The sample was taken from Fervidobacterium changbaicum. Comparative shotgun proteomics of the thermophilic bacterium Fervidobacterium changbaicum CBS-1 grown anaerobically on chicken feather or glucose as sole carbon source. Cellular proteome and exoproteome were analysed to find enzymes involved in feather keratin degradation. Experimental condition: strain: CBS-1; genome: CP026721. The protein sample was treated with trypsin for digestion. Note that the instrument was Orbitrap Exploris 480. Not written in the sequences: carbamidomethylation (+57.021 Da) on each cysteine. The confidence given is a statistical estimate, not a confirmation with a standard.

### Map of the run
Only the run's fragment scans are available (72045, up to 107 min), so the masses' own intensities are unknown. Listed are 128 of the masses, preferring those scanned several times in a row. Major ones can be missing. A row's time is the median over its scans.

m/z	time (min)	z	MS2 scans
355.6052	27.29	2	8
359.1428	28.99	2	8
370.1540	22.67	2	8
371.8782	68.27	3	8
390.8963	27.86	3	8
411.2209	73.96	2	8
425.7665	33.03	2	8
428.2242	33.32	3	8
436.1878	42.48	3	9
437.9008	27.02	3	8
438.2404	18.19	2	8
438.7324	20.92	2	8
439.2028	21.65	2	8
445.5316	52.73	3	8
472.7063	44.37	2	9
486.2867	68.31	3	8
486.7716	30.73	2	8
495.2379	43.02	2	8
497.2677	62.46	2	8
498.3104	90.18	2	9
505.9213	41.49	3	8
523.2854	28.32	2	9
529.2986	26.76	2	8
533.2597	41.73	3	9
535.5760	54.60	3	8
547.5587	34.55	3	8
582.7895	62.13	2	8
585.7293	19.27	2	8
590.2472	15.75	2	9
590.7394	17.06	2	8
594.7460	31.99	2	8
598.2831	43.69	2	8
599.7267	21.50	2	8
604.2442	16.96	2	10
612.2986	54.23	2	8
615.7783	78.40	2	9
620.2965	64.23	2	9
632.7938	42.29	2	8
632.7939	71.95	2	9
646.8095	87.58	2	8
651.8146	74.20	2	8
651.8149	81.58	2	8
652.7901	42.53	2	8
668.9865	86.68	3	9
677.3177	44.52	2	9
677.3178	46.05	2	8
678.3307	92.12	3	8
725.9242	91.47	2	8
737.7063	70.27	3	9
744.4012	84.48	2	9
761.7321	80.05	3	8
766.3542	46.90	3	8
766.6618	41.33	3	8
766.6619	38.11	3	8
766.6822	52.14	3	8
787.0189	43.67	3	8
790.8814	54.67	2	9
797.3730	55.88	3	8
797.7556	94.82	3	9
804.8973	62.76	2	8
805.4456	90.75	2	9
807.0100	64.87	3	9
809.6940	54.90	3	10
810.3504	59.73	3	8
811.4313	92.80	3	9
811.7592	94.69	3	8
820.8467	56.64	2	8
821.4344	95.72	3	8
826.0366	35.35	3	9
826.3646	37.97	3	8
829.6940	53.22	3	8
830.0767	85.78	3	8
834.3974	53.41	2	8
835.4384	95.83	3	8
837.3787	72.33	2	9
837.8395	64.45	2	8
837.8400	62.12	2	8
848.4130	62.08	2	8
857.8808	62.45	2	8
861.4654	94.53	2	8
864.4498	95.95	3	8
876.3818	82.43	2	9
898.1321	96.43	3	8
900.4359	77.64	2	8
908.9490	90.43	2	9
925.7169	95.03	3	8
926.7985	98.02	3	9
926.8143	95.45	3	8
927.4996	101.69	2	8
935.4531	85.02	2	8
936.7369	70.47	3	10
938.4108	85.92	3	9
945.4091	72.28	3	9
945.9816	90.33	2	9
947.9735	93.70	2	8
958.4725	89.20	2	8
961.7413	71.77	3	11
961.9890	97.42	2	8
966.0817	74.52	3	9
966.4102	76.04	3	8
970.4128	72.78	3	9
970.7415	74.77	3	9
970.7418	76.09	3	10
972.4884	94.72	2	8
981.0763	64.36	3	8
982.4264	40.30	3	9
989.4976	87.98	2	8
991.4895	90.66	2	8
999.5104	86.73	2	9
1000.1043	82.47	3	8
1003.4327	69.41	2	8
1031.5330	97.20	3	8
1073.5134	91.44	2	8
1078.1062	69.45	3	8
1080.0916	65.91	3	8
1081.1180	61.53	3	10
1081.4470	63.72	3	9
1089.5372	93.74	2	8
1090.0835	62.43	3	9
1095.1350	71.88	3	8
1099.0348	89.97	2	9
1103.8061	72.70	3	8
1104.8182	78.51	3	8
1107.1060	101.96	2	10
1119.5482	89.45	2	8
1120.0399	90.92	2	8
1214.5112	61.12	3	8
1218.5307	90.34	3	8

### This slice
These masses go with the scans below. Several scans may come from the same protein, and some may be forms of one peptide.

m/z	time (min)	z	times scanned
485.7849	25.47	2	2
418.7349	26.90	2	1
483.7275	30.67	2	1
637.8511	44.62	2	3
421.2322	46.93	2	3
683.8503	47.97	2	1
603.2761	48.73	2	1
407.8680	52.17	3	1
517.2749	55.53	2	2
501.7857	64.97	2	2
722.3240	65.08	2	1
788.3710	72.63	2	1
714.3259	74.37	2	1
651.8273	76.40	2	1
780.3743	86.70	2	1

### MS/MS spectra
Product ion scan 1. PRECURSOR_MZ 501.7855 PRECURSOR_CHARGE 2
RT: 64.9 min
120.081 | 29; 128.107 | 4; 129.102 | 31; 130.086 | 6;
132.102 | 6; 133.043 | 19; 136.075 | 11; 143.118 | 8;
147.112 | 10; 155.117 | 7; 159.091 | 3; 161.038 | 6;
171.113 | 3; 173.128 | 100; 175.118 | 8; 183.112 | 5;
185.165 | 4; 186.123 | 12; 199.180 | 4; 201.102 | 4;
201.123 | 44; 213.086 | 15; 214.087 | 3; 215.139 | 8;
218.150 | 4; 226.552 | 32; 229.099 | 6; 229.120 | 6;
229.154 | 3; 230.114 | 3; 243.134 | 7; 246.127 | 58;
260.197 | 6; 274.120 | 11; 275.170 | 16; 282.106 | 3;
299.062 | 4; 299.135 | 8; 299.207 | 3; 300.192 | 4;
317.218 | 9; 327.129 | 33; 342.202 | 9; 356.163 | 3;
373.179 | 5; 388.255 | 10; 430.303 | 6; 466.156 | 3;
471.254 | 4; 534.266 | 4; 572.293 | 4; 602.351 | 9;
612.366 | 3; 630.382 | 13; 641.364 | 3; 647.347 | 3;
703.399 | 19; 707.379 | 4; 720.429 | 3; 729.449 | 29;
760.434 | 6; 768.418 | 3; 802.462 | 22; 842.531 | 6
Proposed peptide: CLVELIGAK (firm, 98%)
Protein: DUF2520 domain-containing protein (CBS1_05575, A0AAE5XBN0)
Peak labels: 129.102: y1-H2O, 130.086: y1-NH3, 133.043: a1, 147.112: y1, 201.123: y2-NH3, 218.150: y2, 246.127: a2, 274.120: b2, 275.170: y3, 342.202: LVE internal, 388.255: y4, 612.366: y6-H2O, 630.382: y6, 729.449: y7, 842.531: y8

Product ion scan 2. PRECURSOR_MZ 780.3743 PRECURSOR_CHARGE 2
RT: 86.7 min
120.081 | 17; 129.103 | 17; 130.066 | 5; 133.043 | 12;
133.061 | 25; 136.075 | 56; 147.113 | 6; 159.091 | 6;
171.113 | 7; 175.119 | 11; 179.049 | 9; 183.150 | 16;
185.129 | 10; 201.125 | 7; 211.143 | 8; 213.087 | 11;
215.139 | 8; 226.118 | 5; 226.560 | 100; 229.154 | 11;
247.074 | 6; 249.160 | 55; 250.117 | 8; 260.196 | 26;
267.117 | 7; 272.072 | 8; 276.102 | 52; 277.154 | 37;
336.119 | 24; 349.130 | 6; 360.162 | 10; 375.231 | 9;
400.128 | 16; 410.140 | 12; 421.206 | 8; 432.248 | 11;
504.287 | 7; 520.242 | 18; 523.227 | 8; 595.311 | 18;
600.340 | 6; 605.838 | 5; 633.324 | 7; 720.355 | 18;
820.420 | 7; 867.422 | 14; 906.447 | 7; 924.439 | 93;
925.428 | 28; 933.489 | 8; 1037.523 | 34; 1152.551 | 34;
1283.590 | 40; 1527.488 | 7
Proposed peptide: LYMDIGFSEELSR (firm, 99%)
Protein: DUF2520 domain-containing protein (CBS1_05575, A0AAE5XBN0)
Peak labels: 120.081: imm F, 136.075: imm Y, 171.113: IG internal, 175.119: y1, 201.125: LS internal, 247.074: MD internal, 249.160: a2, 277.154: b2, 360.162: MDI internal, 375.231: y3, 410.140: YMD internal, 504.287: y4, 523.227: b4, 633.324: y5, 720.355: y6, 867.422: y7, 906.447: y8-H2O, 924.439: y8, 1037.523: y9, 1152.551: y10, 1283.590: y11

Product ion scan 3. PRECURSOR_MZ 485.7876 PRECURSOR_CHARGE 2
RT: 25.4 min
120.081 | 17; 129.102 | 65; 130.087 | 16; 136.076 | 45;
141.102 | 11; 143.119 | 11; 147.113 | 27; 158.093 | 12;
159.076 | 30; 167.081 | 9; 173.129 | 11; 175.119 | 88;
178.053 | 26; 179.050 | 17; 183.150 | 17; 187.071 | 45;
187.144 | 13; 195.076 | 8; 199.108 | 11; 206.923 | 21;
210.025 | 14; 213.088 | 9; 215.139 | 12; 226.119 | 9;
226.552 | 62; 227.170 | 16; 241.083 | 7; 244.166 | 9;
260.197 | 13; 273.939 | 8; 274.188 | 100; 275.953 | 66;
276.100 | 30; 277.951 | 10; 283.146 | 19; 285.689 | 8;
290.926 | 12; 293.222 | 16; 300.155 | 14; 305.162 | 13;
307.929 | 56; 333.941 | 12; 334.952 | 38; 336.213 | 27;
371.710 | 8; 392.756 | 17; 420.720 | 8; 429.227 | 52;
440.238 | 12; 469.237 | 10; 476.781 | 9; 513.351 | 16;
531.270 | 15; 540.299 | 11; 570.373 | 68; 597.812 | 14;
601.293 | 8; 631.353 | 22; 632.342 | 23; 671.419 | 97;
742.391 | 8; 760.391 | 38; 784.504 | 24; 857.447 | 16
Proposed peptide: DALTGPIKR (fair, 80%) or something else (speculative, 20%)
Protein: DUF2520 domain-containing protein (CBS1_05575, A0AAE5XBN0), if the peptide is right
Peak labels: 158.093: y1-NH3, 159.076: a2, 175.119: y1, 187.071: b2, 285.689: y5 2+, 300.155: b3, 336.213: y6 2+, 392.756: y7 2+, 476.781: precursor-H2O 2+, 513.351: y4, 570.373: y5, 671.419: y6, 784.504: y7

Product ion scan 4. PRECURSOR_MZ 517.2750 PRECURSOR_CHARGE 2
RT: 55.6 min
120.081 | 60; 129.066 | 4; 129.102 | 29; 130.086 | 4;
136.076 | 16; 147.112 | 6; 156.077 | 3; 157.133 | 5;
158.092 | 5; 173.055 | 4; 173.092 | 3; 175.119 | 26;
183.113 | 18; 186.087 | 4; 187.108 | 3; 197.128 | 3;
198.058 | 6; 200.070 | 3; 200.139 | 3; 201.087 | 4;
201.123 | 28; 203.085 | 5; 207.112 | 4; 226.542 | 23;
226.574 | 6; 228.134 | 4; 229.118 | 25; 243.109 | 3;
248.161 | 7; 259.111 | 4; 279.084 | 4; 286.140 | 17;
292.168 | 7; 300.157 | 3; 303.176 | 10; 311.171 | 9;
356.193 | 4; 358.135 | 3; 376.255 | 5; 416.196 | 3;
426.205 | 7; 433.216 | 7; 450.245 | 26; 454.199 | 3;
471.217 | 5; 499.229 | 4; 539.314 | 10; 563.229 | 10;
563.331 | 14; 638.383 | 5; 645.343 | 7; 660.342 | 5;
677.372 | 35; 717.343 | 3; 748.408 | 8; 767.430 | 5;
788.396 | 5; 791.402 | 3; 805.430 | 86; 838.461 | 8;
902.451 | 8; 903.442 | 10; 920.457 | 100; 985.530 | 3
Proposed peptide: IDGANLFQR (firm, 99%)
Protein: Sugar ABC transporter permease (CBS1_00230, A0ABX5QU40)
Peak labels: 120.081: imm F, 129.066: GA internal, 158.092: y1-NH3, 173.055: DG internal, 175.119: y1, 186.087: AN internal, 200.139: NL-CO internal, 201.123: a2, 228.134: NL internal, 229.118: b2, 243.109: GAN internal, 286.140: b3, 303.176: y2, 356.193: GANL internal, 358.135: DGAN internal, 433.216: y3-NH3, 450.245: y3, 471.217: b5, 563.331: y4, 660.342: y5-NH3, 677.372: y5, 748.408: y6, 788.396: y7-NH3, 805.430: y7, 902.451: y8-H2O, 920.457: y8
Likely also present: M[+15.9949]MVNAFAEVYKTK [z=3] - 147.112: y1, 248.161: y2, 279.084: b2, 376.255: y3, 539.314: y4, 563.229: b5, 638.383: y5, 767.430: y6, 838.461: y7, 985.530: y8

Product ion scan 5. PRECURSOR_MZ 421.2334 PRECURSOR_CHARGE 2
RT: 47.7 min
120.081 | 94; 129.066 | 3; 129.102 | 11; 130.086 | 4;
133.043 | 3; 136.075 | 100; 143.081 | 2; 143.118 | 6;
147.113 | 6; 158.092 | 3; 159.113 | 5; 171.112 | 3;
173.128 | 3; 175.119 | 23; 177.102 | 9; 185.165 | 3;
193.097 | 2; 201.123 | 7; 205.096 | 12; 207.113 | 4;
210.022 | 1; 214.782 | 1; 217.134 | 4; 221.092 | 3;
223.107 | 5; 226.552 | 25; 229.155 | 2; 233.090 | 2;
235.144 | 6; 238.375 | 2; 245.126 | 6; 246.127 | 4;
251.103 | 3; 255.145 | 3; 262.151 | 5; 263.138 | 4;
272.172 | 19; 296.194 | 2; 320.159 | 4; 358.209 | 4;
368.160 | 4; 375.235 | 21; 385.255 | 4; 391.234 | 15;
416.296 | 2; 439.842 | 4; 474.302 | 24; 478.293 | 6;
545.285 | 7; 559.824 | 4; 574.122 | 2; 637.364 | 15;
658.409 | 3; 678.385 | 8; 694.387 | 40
Proposed peptide: FGYVISR (firm, 99%)
Protein: DUF2520 domain-containing protein (CBS1_05575, A0AAE5XBN0)
Peak labels: 120.081: imm F, 136.075: imm Y, 158.092: y1-NH3, 173.128: IS-CO internal, 175.119: y1, 177.102: a2, 193.097: GY-CO internal, 201.123: IS internal, 205.096: b2, 221.092: GY internal, 235.144: YV-CO internal, 245.126: y2-NH3, 262.151: y2, 263.138: YV internal, 320.159: GYV internal, 358.209: y3-NH3, 368.160: b3, 375.235: y3, 474.302: y4, 637.364: y5, 694.387: y6

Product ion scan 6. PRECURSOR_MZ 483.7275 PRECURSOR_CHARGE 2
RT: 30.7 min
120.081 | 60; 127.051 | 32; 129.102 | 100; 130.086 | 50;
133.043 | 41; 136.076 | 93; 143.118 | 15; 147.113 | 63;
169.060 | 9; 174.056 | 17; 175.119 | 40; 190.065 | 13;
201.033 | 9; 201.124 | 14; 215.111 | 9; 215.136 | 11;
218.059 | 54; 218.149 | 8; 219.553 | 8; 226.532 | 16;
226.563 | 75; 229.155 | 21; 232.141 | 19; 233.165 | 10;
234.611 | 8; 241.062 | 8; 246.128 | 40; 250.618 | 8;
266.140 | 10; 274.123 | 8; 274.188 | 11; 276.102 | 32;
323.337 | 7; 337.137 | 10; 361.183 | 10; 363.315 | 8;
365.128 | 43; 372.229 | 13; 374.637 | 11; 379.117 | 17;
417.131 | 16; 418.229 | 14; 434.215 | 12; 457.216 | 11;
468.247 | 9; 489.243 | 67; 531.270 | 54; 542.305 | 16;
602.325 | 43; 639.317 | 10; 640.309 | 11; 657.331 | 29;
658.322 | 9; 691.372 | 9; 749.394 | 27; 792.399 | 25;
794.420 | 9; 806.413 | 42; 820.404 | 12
Proposed peptide: CGFIQEGR (firm, 99%)
Protein: N-acetyltransferase (CBS1_06190, A0ABX5QS71)
Peak labels: 120.081: imm F, 133.043: a1, 175.119: y1, 190.065: a2, 215.111: y2-NH3, 218.059: b2, 232.141: y2, 361.183: y3, 365.128: b3, 489.243: y4, 602.325: y5, 749.394: y6, 806.413: y7

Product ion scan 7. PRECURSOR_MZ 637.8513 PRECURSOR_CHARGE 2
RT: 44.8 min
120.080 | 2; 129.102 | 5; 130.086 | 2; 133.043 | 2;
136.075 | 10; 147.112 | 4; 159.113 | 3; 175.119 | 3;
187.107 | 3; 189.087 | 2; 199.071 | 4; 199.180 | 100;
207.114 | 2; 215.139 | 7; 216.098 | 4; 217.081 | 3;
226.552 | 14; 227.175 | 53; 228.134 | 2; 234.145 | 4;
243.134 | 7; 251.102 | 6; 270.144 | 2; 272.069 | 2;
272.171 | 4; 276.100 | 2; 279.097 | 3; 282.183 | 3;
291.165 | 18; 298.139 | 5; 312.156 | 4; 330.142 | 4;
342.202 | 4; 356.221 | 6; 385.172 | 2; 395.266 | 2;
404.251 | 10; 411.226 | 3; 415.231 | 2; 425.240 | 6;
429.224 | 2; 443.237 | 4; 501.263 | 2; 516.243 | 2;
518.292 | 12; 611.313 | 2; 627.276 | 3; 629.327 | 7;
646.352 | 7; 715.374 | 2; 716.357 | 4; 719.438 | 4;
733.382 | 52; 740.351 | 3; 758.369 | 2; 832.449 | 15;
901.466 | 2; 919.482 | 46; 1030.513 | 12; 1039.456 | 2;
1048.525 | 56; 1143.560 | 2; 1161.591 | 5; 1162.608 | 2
Proposed peptide: LLESVSQNIGSK (firm, 99%)
Protein: DUF2520 domain-containing protein (CBS1_05575, A0AAE5XBN0)
Peak labels: 129.102: y1-H2O, 130.086: y1-NH3, 147.112: y1, 159.113: SV-CO internal, 187.107: SV internal, 189.087: ES-CO internal, 199.071: ES-H2O internal, 199.180: a2, 215.139: LE-CO internal, 216.098: SQ internal, 217.081: ES internal, 227.175: b2, 228.134: NI internal, 234.145: y2, 243.134: LE internal, 291.165: y3, 330.142: SQN internal, 356.221: b3, 404.251: y4, 425.240: b4-H2O, 501.263: y5-NH3, 518.292: y5, 646.352: y6, 715.374: y7-H2O, 716.357: y7-NH3, 733.382: y7, 832.449: y8, 901.466: y9-H2O, 919.482: y9, 1030.513: y10-H2O, 1048.525: y10

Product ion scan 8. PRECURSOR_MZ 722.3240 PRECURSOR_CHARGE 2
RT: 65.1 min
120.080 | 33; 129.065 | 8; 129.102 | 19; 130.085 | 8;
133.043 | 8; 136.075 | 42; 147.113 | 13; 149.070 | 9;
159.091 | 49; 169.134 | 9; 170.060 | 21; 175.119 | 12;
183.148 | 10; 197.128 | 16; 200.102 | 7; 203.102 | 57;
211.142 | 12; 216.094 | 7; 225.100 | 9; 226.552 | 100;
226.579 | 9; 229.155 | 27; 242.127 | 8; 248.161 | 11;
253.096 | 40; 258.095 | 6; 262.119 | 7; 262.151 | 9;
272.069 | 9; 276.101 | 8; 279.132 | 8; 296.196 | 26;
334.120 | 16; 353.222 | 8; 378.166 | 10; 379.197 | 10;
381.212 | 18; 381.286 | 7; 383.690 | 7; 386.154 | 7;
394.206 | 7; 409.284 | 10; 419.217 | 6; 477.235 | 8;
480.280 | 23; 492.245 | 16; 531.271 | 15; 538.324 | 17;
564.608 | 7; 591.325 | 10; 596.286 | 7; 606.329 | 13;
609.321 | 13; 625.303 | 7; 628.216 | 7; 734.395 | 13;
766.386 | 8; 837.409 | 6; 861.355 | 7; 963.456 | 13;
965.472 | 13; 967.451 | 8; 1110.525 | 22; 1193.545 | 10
Proposed peptide: WM[+15.9949]FNDQGGIMTK (firm, 99%)
Protein: Sugar ABC transporter permease (CBS1_00230, A0ABX5QU40)
Peak labels: 120.080: imm F, 129.102: y1-H2O, 130.085: y1-NH3, 147.113: y1, 159.091: imm W, 248.161: y2, 334.120: b2, 379.197: y3, 606.329: y6, 963.456: y9, 1110.525: y10

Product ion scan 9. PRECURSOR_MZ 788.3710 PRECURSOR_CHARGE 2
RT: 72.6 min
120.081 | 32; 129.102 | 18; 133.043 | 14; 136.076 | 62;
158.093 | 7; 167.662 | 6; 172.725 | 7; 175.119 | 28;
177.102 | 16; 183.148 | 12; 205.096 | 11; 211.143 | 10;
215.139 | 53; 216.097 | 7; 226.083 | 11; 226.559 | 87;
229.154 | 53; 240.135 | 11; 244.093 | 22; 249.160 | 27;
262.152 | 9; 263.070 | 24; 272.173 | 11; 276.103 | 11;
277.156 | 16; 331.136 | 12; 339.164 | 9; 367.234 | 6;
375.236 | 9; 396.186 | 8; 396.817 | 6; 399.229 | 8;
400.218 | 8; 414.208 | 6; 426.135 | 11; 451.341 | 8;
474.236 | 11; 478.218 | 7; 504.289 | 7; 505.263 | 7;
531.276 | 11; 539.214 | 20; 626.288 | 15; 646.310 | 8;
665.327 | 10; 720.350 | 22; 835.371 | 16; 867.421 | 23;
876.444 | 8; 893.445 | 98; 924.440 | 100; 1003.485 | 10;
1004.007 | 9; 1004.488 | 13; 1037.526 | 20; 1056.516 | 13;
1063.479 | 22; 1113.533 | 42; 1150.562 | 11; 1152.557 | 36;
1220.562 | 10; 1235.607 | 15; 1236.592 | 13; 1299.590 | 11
Against scan 2, this peptide measures about 15.99 Da heavier. Shared peaks include that scan's b2, y1, y3, y6, y7, y8, y9 and y10. Shifted by that mass: that scan's b4 to 539.214, y11 to 1299.590.
Proposed peptide: LYM[+15.9949]DIGFSEELSR (firm, 99%)
Protein: DUF2520 domain-containing protein (CBS1_05575, A0AAE5XBN0)
Peak labels: 120.081: imm F, 136.076: imm Y, 158.093: y1-NH3, 175.119: y1, 249.160: a2, 262.152: y2, 277.156: b2, 375.236: y3, 426.135: YM[+15.9949]D internal, 539.214: b4, 720.350: y6, 867.421: y7, 924.440: y8, 1037.526: y9, 1152.557: y10, 1299.590: y11

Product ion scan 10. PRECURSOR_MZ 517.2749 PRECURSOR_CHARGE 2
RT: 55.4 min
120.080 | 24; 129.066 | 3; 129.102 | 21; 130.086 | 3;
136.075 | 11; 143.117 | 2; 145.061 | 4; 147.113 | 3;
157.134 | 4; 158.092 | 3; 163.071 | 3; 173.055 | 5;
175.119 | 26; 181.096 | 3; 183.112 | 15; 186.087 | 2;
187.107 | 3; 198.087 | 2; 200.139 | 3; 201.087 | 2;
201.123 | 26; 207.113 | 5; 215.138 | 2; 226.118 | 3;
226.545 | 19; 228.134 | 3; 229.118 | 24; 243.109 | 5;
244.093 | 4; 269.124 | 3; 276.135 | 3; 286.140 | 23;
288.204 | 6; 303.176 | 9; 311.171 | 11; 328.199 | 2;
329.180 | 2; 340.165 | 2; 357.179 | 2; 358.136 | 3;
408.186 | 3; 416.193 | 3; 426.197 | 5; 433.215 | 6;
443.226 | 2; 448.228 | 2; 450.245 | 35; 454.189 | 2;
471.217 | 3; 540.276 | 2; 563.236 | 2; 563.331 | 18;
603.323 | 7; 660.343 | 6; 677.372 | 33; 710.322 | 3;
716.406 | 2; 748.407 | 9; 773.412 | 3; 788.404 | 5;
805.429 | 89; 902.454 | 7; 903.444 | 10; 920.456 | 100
The same precursor as scan 4 and at about the same time. Recurring here: scan 4's y1, y2, y3, y4, y5, y6, y7 and y8.
Proposed peptide: IDGANLFQR (firm, 99%)
Protein: Sugar ABC transporter permease (CBS1_00230, A0ABX5QU40)
Peak labels: 120.080: imm F, 129.066: GA internal, 145.061: DG-CO internal, 158.092: y1-NH3, 173.055: DG internal, 175.119: y1, 186.087: AN internal, 200.139: NL-CO internal, 201.123: a2, 228.134: NL internal, 229.118: b2, 243.109: GAN internal, 244.093: DGA internal, 276.135: FQ internal, 286.140: b3, 303.176: y2, 329.180: a4, 357.179: b4, 358.136: DGAN internal, 433.215: y3-NH3, 443.226: a5, 450.245: y3, 454.189: b5-NH3, 471.217: b5, 563.331: y4, 660.343: y5-NH3, 677.372: y5, 748.407: y6, 788.404: y7-NH3, 805.429: y7, 902.454: y8-H2O, 920.456: y8

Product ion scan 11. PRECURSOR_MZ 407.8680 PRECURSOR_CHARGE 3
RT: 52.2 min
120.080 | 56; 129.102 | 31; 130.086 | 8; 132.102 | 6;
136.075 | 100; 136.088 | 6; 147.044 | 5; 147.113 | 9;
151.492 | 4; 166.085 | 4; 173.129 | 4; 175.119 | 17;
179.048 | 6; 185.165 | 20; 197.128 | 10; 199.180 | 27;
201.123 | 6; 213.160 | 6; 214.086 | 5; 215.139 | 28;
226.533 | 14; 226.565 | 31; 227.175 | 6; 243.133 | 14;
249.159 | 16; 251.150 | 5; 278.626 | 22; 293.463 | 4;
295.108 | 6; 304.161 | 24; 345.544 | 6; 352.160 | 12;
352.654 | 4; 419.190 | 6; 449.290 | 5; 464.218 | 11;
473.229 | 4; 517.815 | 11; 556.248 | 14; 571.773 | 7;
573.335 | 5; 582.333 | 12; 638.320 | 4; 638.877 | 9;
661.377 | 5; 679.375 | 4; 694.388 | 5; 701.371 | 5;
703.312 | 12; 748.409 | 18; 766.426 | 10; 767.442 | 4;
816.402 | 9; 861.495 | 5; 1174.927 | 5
Proposed peptide: YIELFHDER (firm, 99%)
Protein: Sugar ABC transporter permease (CBS1_00230, A0ABX5QU40)
Peak labels: 120.080: imm F, 136.075: imm Y, 175.119: y1, 215.139: IE-CO internal, 243.133: IE internal, 249.159: a2, 278.626: y4 2+, 304.161: y2, 352.160: y5 2+, 419.190: y3, 464.218: y7-H2O 2+, 473.229: y7 2+, 556.248: y4, 703.312: y5, 816.402: y6

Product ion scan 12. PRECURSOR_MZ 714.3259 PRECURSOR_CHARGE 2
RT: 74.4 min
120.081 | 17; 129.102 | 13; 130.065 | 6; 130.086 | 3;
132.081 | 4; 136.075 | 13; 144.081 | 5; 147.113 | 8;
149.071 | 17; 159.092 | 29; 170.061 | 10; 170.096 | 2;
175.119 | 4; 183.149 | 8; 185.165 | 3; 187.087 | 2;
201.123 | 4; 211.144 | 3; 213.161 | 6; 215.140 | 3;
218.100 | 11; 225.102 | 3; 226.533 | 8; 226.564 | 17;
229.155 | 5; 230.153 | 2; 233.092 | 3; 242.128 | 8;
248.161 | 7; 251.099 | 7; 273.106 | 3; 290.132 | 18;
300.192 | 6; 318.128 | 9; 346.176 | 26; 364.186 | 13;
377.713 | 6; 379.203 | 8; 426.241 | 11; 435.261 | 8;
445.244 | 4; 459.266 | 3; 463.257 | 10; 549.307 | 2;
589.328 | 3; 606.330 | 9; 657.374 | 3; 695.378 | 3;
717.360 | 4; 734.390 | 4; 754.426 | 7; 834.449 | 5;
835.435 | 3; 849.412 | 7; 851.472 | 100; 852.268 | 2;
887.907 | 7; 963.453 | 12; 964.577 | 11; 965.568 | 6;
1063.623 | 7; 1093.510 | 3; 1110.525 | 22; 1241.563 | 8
Compared with scan 8, the neutral mass is about 16.00 Da lighter. Shared peaks include that scan's y1, y2, y3, y6, y9 and y10. Shifted by that mass: scan 8's b2 to 318.128.
Proposed peptide: WMFNDQGGIMTK (firm, 99%)
Protein: Sugar ABC transporter permease (CBS1_00230, A0ABX5QU40)
Peak labels: 120.081: imm F, 129.102: y1-H2O, 130.086: y1-NH3, 147.113: y1, 159.092: imm W, 230.153: y2-H2O, 248.161: y2, 290.132: a2, 318.128: b2, 379.203: y3, 549.307: y5, 606.330: y6, 717.360: y7-NH3, 734.390: y7, 849.412: y8, 963.453: y9, 1093.510: y10-NH3, 1110.525: y10, 1241.563: y11
Likely also present: YSIVIPPPNITGR [z=2] - 175.119: y1, 364.186: b3, 463.257: b4, 754.426: y7, 851.472: y8, 1063.623: y10

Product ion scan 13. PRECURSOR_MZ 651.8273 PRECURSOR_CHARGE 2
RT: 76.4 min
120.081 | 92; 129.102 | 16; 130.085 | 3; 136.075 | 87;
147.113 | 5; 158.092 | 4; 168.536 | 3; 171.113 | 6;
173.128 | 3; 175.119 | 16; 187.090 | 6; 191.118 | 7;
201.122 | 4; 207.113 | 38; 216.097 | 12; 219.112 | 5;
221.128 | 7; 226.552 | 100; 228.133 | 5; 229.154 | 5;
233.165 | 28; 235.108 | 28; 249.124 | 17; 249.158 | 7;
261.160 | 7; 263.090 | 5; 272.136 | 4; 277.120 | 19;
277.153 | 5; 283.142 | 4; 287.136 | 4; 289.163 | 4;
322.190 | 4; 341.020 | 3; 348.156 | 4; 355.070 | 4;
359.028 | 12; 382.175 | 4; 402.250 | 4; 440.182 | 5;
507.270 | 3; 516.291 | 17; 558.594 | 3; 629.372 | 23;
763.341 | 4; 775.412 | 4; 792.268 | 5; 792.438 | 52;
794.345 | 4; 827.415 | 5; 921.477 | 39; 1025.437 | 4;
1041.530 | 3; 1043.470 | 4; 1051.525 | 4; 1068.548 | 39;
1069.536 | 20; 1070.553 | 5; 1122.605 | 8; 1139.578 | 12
Proposed peptide: YAFEYLNLNR (firm, 99%)
Protein: N-acetyltransferase (CBS1_06190, A0ABX5QS71)
Peak labels: 120.081: imm F, 136.075: imm Y, 158.092: y1-NH3, 175.119: y1, 191.118: AF-CO internal, 207.113: a2, 219.112: AF internal, 228.133: LN internal, 235.108: b2, 249.124: FE-CO internal, 249.158: YL-CO internal, 272.136: y2-NH3, 277.120: FE internal, 277.153: YL internal, 289.163: y2, 348.156: AFE internal, 382.175: b3, 402.250: y3, 440.182: FEY internal, 516.291: y4, 629.372: y5, 775.412: y6-NH3, 792.438: y6, 921.477: y7, 1051.525: y8-NH3, 1068.548: y8, 1139.578: y9

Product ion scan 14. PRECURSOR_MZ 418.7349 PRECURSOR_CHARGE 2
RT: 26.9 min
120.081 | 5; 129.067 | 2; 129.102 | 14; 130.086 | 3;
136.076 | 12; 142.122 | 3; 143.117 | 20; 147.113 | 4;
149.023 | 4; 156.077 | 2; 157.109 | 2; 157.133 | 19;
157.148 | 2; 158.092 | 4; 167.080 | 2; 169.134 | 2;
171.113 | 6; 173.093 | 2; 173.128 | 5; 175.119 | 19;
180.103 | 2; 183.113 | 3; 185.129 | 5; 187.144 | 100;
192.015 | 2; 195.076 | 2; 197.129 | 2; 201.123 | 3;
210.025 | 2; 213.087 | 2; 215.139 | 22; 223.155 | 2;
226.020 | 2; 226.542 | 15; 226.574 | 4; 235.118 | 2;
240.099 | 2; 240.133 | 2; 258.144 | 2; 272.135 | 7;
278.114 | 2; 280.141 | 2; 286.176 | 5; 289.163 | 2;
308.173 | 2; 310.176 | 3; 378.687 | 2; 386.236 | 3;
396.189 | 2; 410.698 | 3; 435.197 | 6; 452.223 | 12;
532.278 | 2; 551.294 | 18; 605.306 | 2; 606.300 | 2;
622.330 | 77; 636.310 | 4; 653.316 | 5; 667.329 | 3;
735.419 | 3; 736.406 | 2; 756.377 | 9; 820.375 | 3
Proposed peptide: TLAVYNR (firm, 99%)
Protein: Sugar ABC transporter permease (CBS1_00230, A0ABX5QU40)
Peak labels: 136.076: imm Y, 143.117: AV-CO internal, 157.109: y1-H2O, 157.133: LA-CO internal, 158.092: y1-NH3, 171.113: AV internal, 175.119: y1, 185.129: LA internal, 187.144: a2, 197.129: b2-H2O, 215.139: b2, 272.135: y2-NH3, 278.114: YN internal, 286.176: b3, 289.163: y2, 435.197: y3-NH3, 452.223: y3, 551.294: y4, 605.306: y5-NH3, 622.330: y5, 735.419: y6

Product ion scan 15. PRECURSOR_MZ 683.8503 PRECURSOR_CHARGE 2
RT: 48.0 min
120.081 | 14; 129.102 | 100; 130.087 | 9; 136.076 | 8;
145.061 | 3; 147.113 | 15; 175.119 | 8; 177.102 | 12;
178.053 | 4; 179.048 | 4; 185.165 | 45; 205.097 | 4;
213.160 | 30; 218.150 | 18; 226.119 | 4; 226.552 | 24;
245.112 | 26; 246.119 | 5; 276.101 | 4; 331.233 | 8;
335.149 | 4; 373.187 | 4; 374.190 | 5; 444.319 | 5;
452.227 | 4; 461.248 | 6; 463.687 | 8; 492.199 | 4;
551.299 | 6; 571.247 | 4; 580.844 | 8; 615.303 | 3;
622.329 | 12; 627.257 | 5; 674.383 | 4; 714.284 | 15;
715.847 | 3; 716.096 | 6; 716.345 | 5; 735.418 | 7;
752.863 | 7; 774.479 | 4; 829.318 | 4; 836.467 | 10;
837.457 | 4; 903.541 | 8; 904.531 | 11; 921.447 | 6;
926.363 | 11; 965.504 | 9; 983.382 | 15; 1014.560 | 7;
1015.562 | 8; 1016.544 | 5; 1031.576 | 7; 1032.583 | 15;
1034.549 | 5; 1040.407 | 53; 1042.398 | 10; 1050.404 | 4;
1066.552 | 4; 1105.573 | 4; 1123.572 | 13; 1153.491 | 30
Relative to scan 14, the neutral mass is about 530.23 Da heavier. Recurring here: scan 14's y1, y3, y4, y5 and y6.
Proposed peptide: GSVGTETLAVYNR (good, 90%)
Protein: Sugar ABC transporter permease (CBS1_00230, A0ABX5QU40)
Peak labels: 136.076: imm Y, 145.061: b2, 175.119: y1, 226.119: b3-H2O, 452.227: y3, 551.299: y4, 622.329: y5, 735.418: y6, 836.467: y7, 965.504: y8, 1066.552: y9, 1105.573: y10-H2O, 1123.572: y10

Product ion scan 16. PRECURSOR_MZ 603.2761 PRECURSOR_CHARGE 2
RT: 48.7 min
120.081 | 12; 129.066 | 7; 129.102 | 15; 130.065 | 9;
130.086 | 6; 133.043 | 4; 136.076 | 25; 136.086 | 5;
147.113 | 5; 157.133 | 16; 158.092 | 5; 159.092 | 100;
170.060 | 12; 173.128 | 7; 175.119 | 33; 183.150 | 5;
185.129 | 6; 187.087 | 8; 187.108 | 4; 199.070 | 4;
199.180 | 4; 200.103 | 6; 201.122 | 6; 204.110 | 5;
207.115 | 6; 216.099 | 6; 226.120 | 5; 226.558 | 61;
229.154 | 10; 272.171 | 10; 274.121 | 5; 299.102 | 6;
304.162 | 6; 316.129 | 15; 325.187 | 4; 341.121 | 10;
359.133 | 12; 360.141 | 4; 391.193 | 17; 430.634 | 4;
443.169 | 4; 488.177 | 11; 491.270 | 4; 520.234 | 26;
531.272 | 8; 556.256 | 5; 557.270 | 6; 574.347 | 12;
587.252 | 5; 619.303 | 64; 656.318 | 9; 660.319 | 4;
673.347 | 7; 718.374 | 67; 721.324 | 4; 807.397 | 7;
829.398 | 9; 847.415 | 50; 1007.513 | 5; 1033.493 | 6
Proposed peptide: GDWEVVESER (firm, 99%)
Protein: DUF2520 domain-containing protein (CBS1_05575, A0AAE5XBN0)
Peak labels: 158.092: y1-NH3, 159.092: imm W, 175.119: y1, 304.162: y2, 316.129: WE internal, 341.121: b3-H2O, 359.133: b3, 391.193: y3, 488.177: b4, 520.234: y4, 587.252: b5, 619.303: y5, 718.374: y6, 829.398: y7-H2O, 847.415: y7, 1033.493: y8

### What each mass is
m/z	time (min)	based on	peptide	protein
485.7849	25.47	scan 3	DALTGPIKR (uncertain)	DUF2520 domain-containing protein (A0AAE5XBN0), if the peptide is right
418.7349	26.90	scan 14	TLAVYNR	Sugar ABC transporter permease (A0ABX5QU40)
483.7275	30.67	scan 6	CGFIQEGR	N-acetyltransferase (A0ABX5QS71)
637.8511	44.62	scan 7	LLESVSQNIGSK	DUF2520 domain-containing protein (A0AAE5XBN0)
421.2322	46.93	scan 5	FGYVISR	DUF2520 domain-containing protein (A0AAE5XBN0)
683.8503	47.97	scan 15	GSVGTETLAVYNR	Sugar ABC transporter permease (A0ABX5QU40)
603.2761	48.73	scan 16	GDWEVVESER	DUF2520 domain-containing protein (A0AAE5XBN0)
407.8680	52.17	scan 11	YIELFHDER	Sugar ABC transporter permease (A0ABX5QU40)
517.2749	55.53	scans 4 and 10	IDGANLFQR	Sugar ABC transporter permease (A0ABX5QU40)
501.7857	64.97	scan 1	CLVELIGAK	DUF2520 domain-containing protein (A0AAE5XBN0)
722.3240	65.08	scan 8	WM[+15.9949]FNDQGGIMTK	Sugar ABC transporter permease (A0ABX5QU40)
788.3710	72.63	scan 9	LYM[+15.9949]DIGFSEELSR	DUF2520 domain-containing protein (A0AAE5XBN0)
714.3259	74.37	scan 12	WMFNDQGGIMTK	Sugar ABC transporter permease (A0ABX5QU40)
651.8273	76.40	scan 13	YAFEYLNLNR	N-acetyltransferase (A0ABX5QS71)
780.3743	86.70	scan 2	LYMDIGFSEELSR	DUF2520 domain-containing protein (A0AAE5XBN0)

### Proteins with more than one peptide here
- Scans 1, 2, 5, 7, 9 and 16: 5 peptides of DUF2520 domain-containing protein (CBS1_05575, A0AAE5XBN0). These scans cover residues 38-44, 152-160, 193-205, 211-222 and 235-244 of its 271 residues. Scan 3 may belong here too.
- Scans 4, 8, 10, 11, 12, 14 and 15: 5 peptides of Sugar ABC transporter permease (CBS1_00230, A0ABX5QU40). These scans cover residues 44-52, 113-124, 182-190 and 227-239 of its 282 residues.
- Scans 6 and 13: 2 peptides of N-acetyltransferase (CBS1_06190, A0ABX5QS71). These scans cover residues 112-121 and 140-147 of its 181 residues.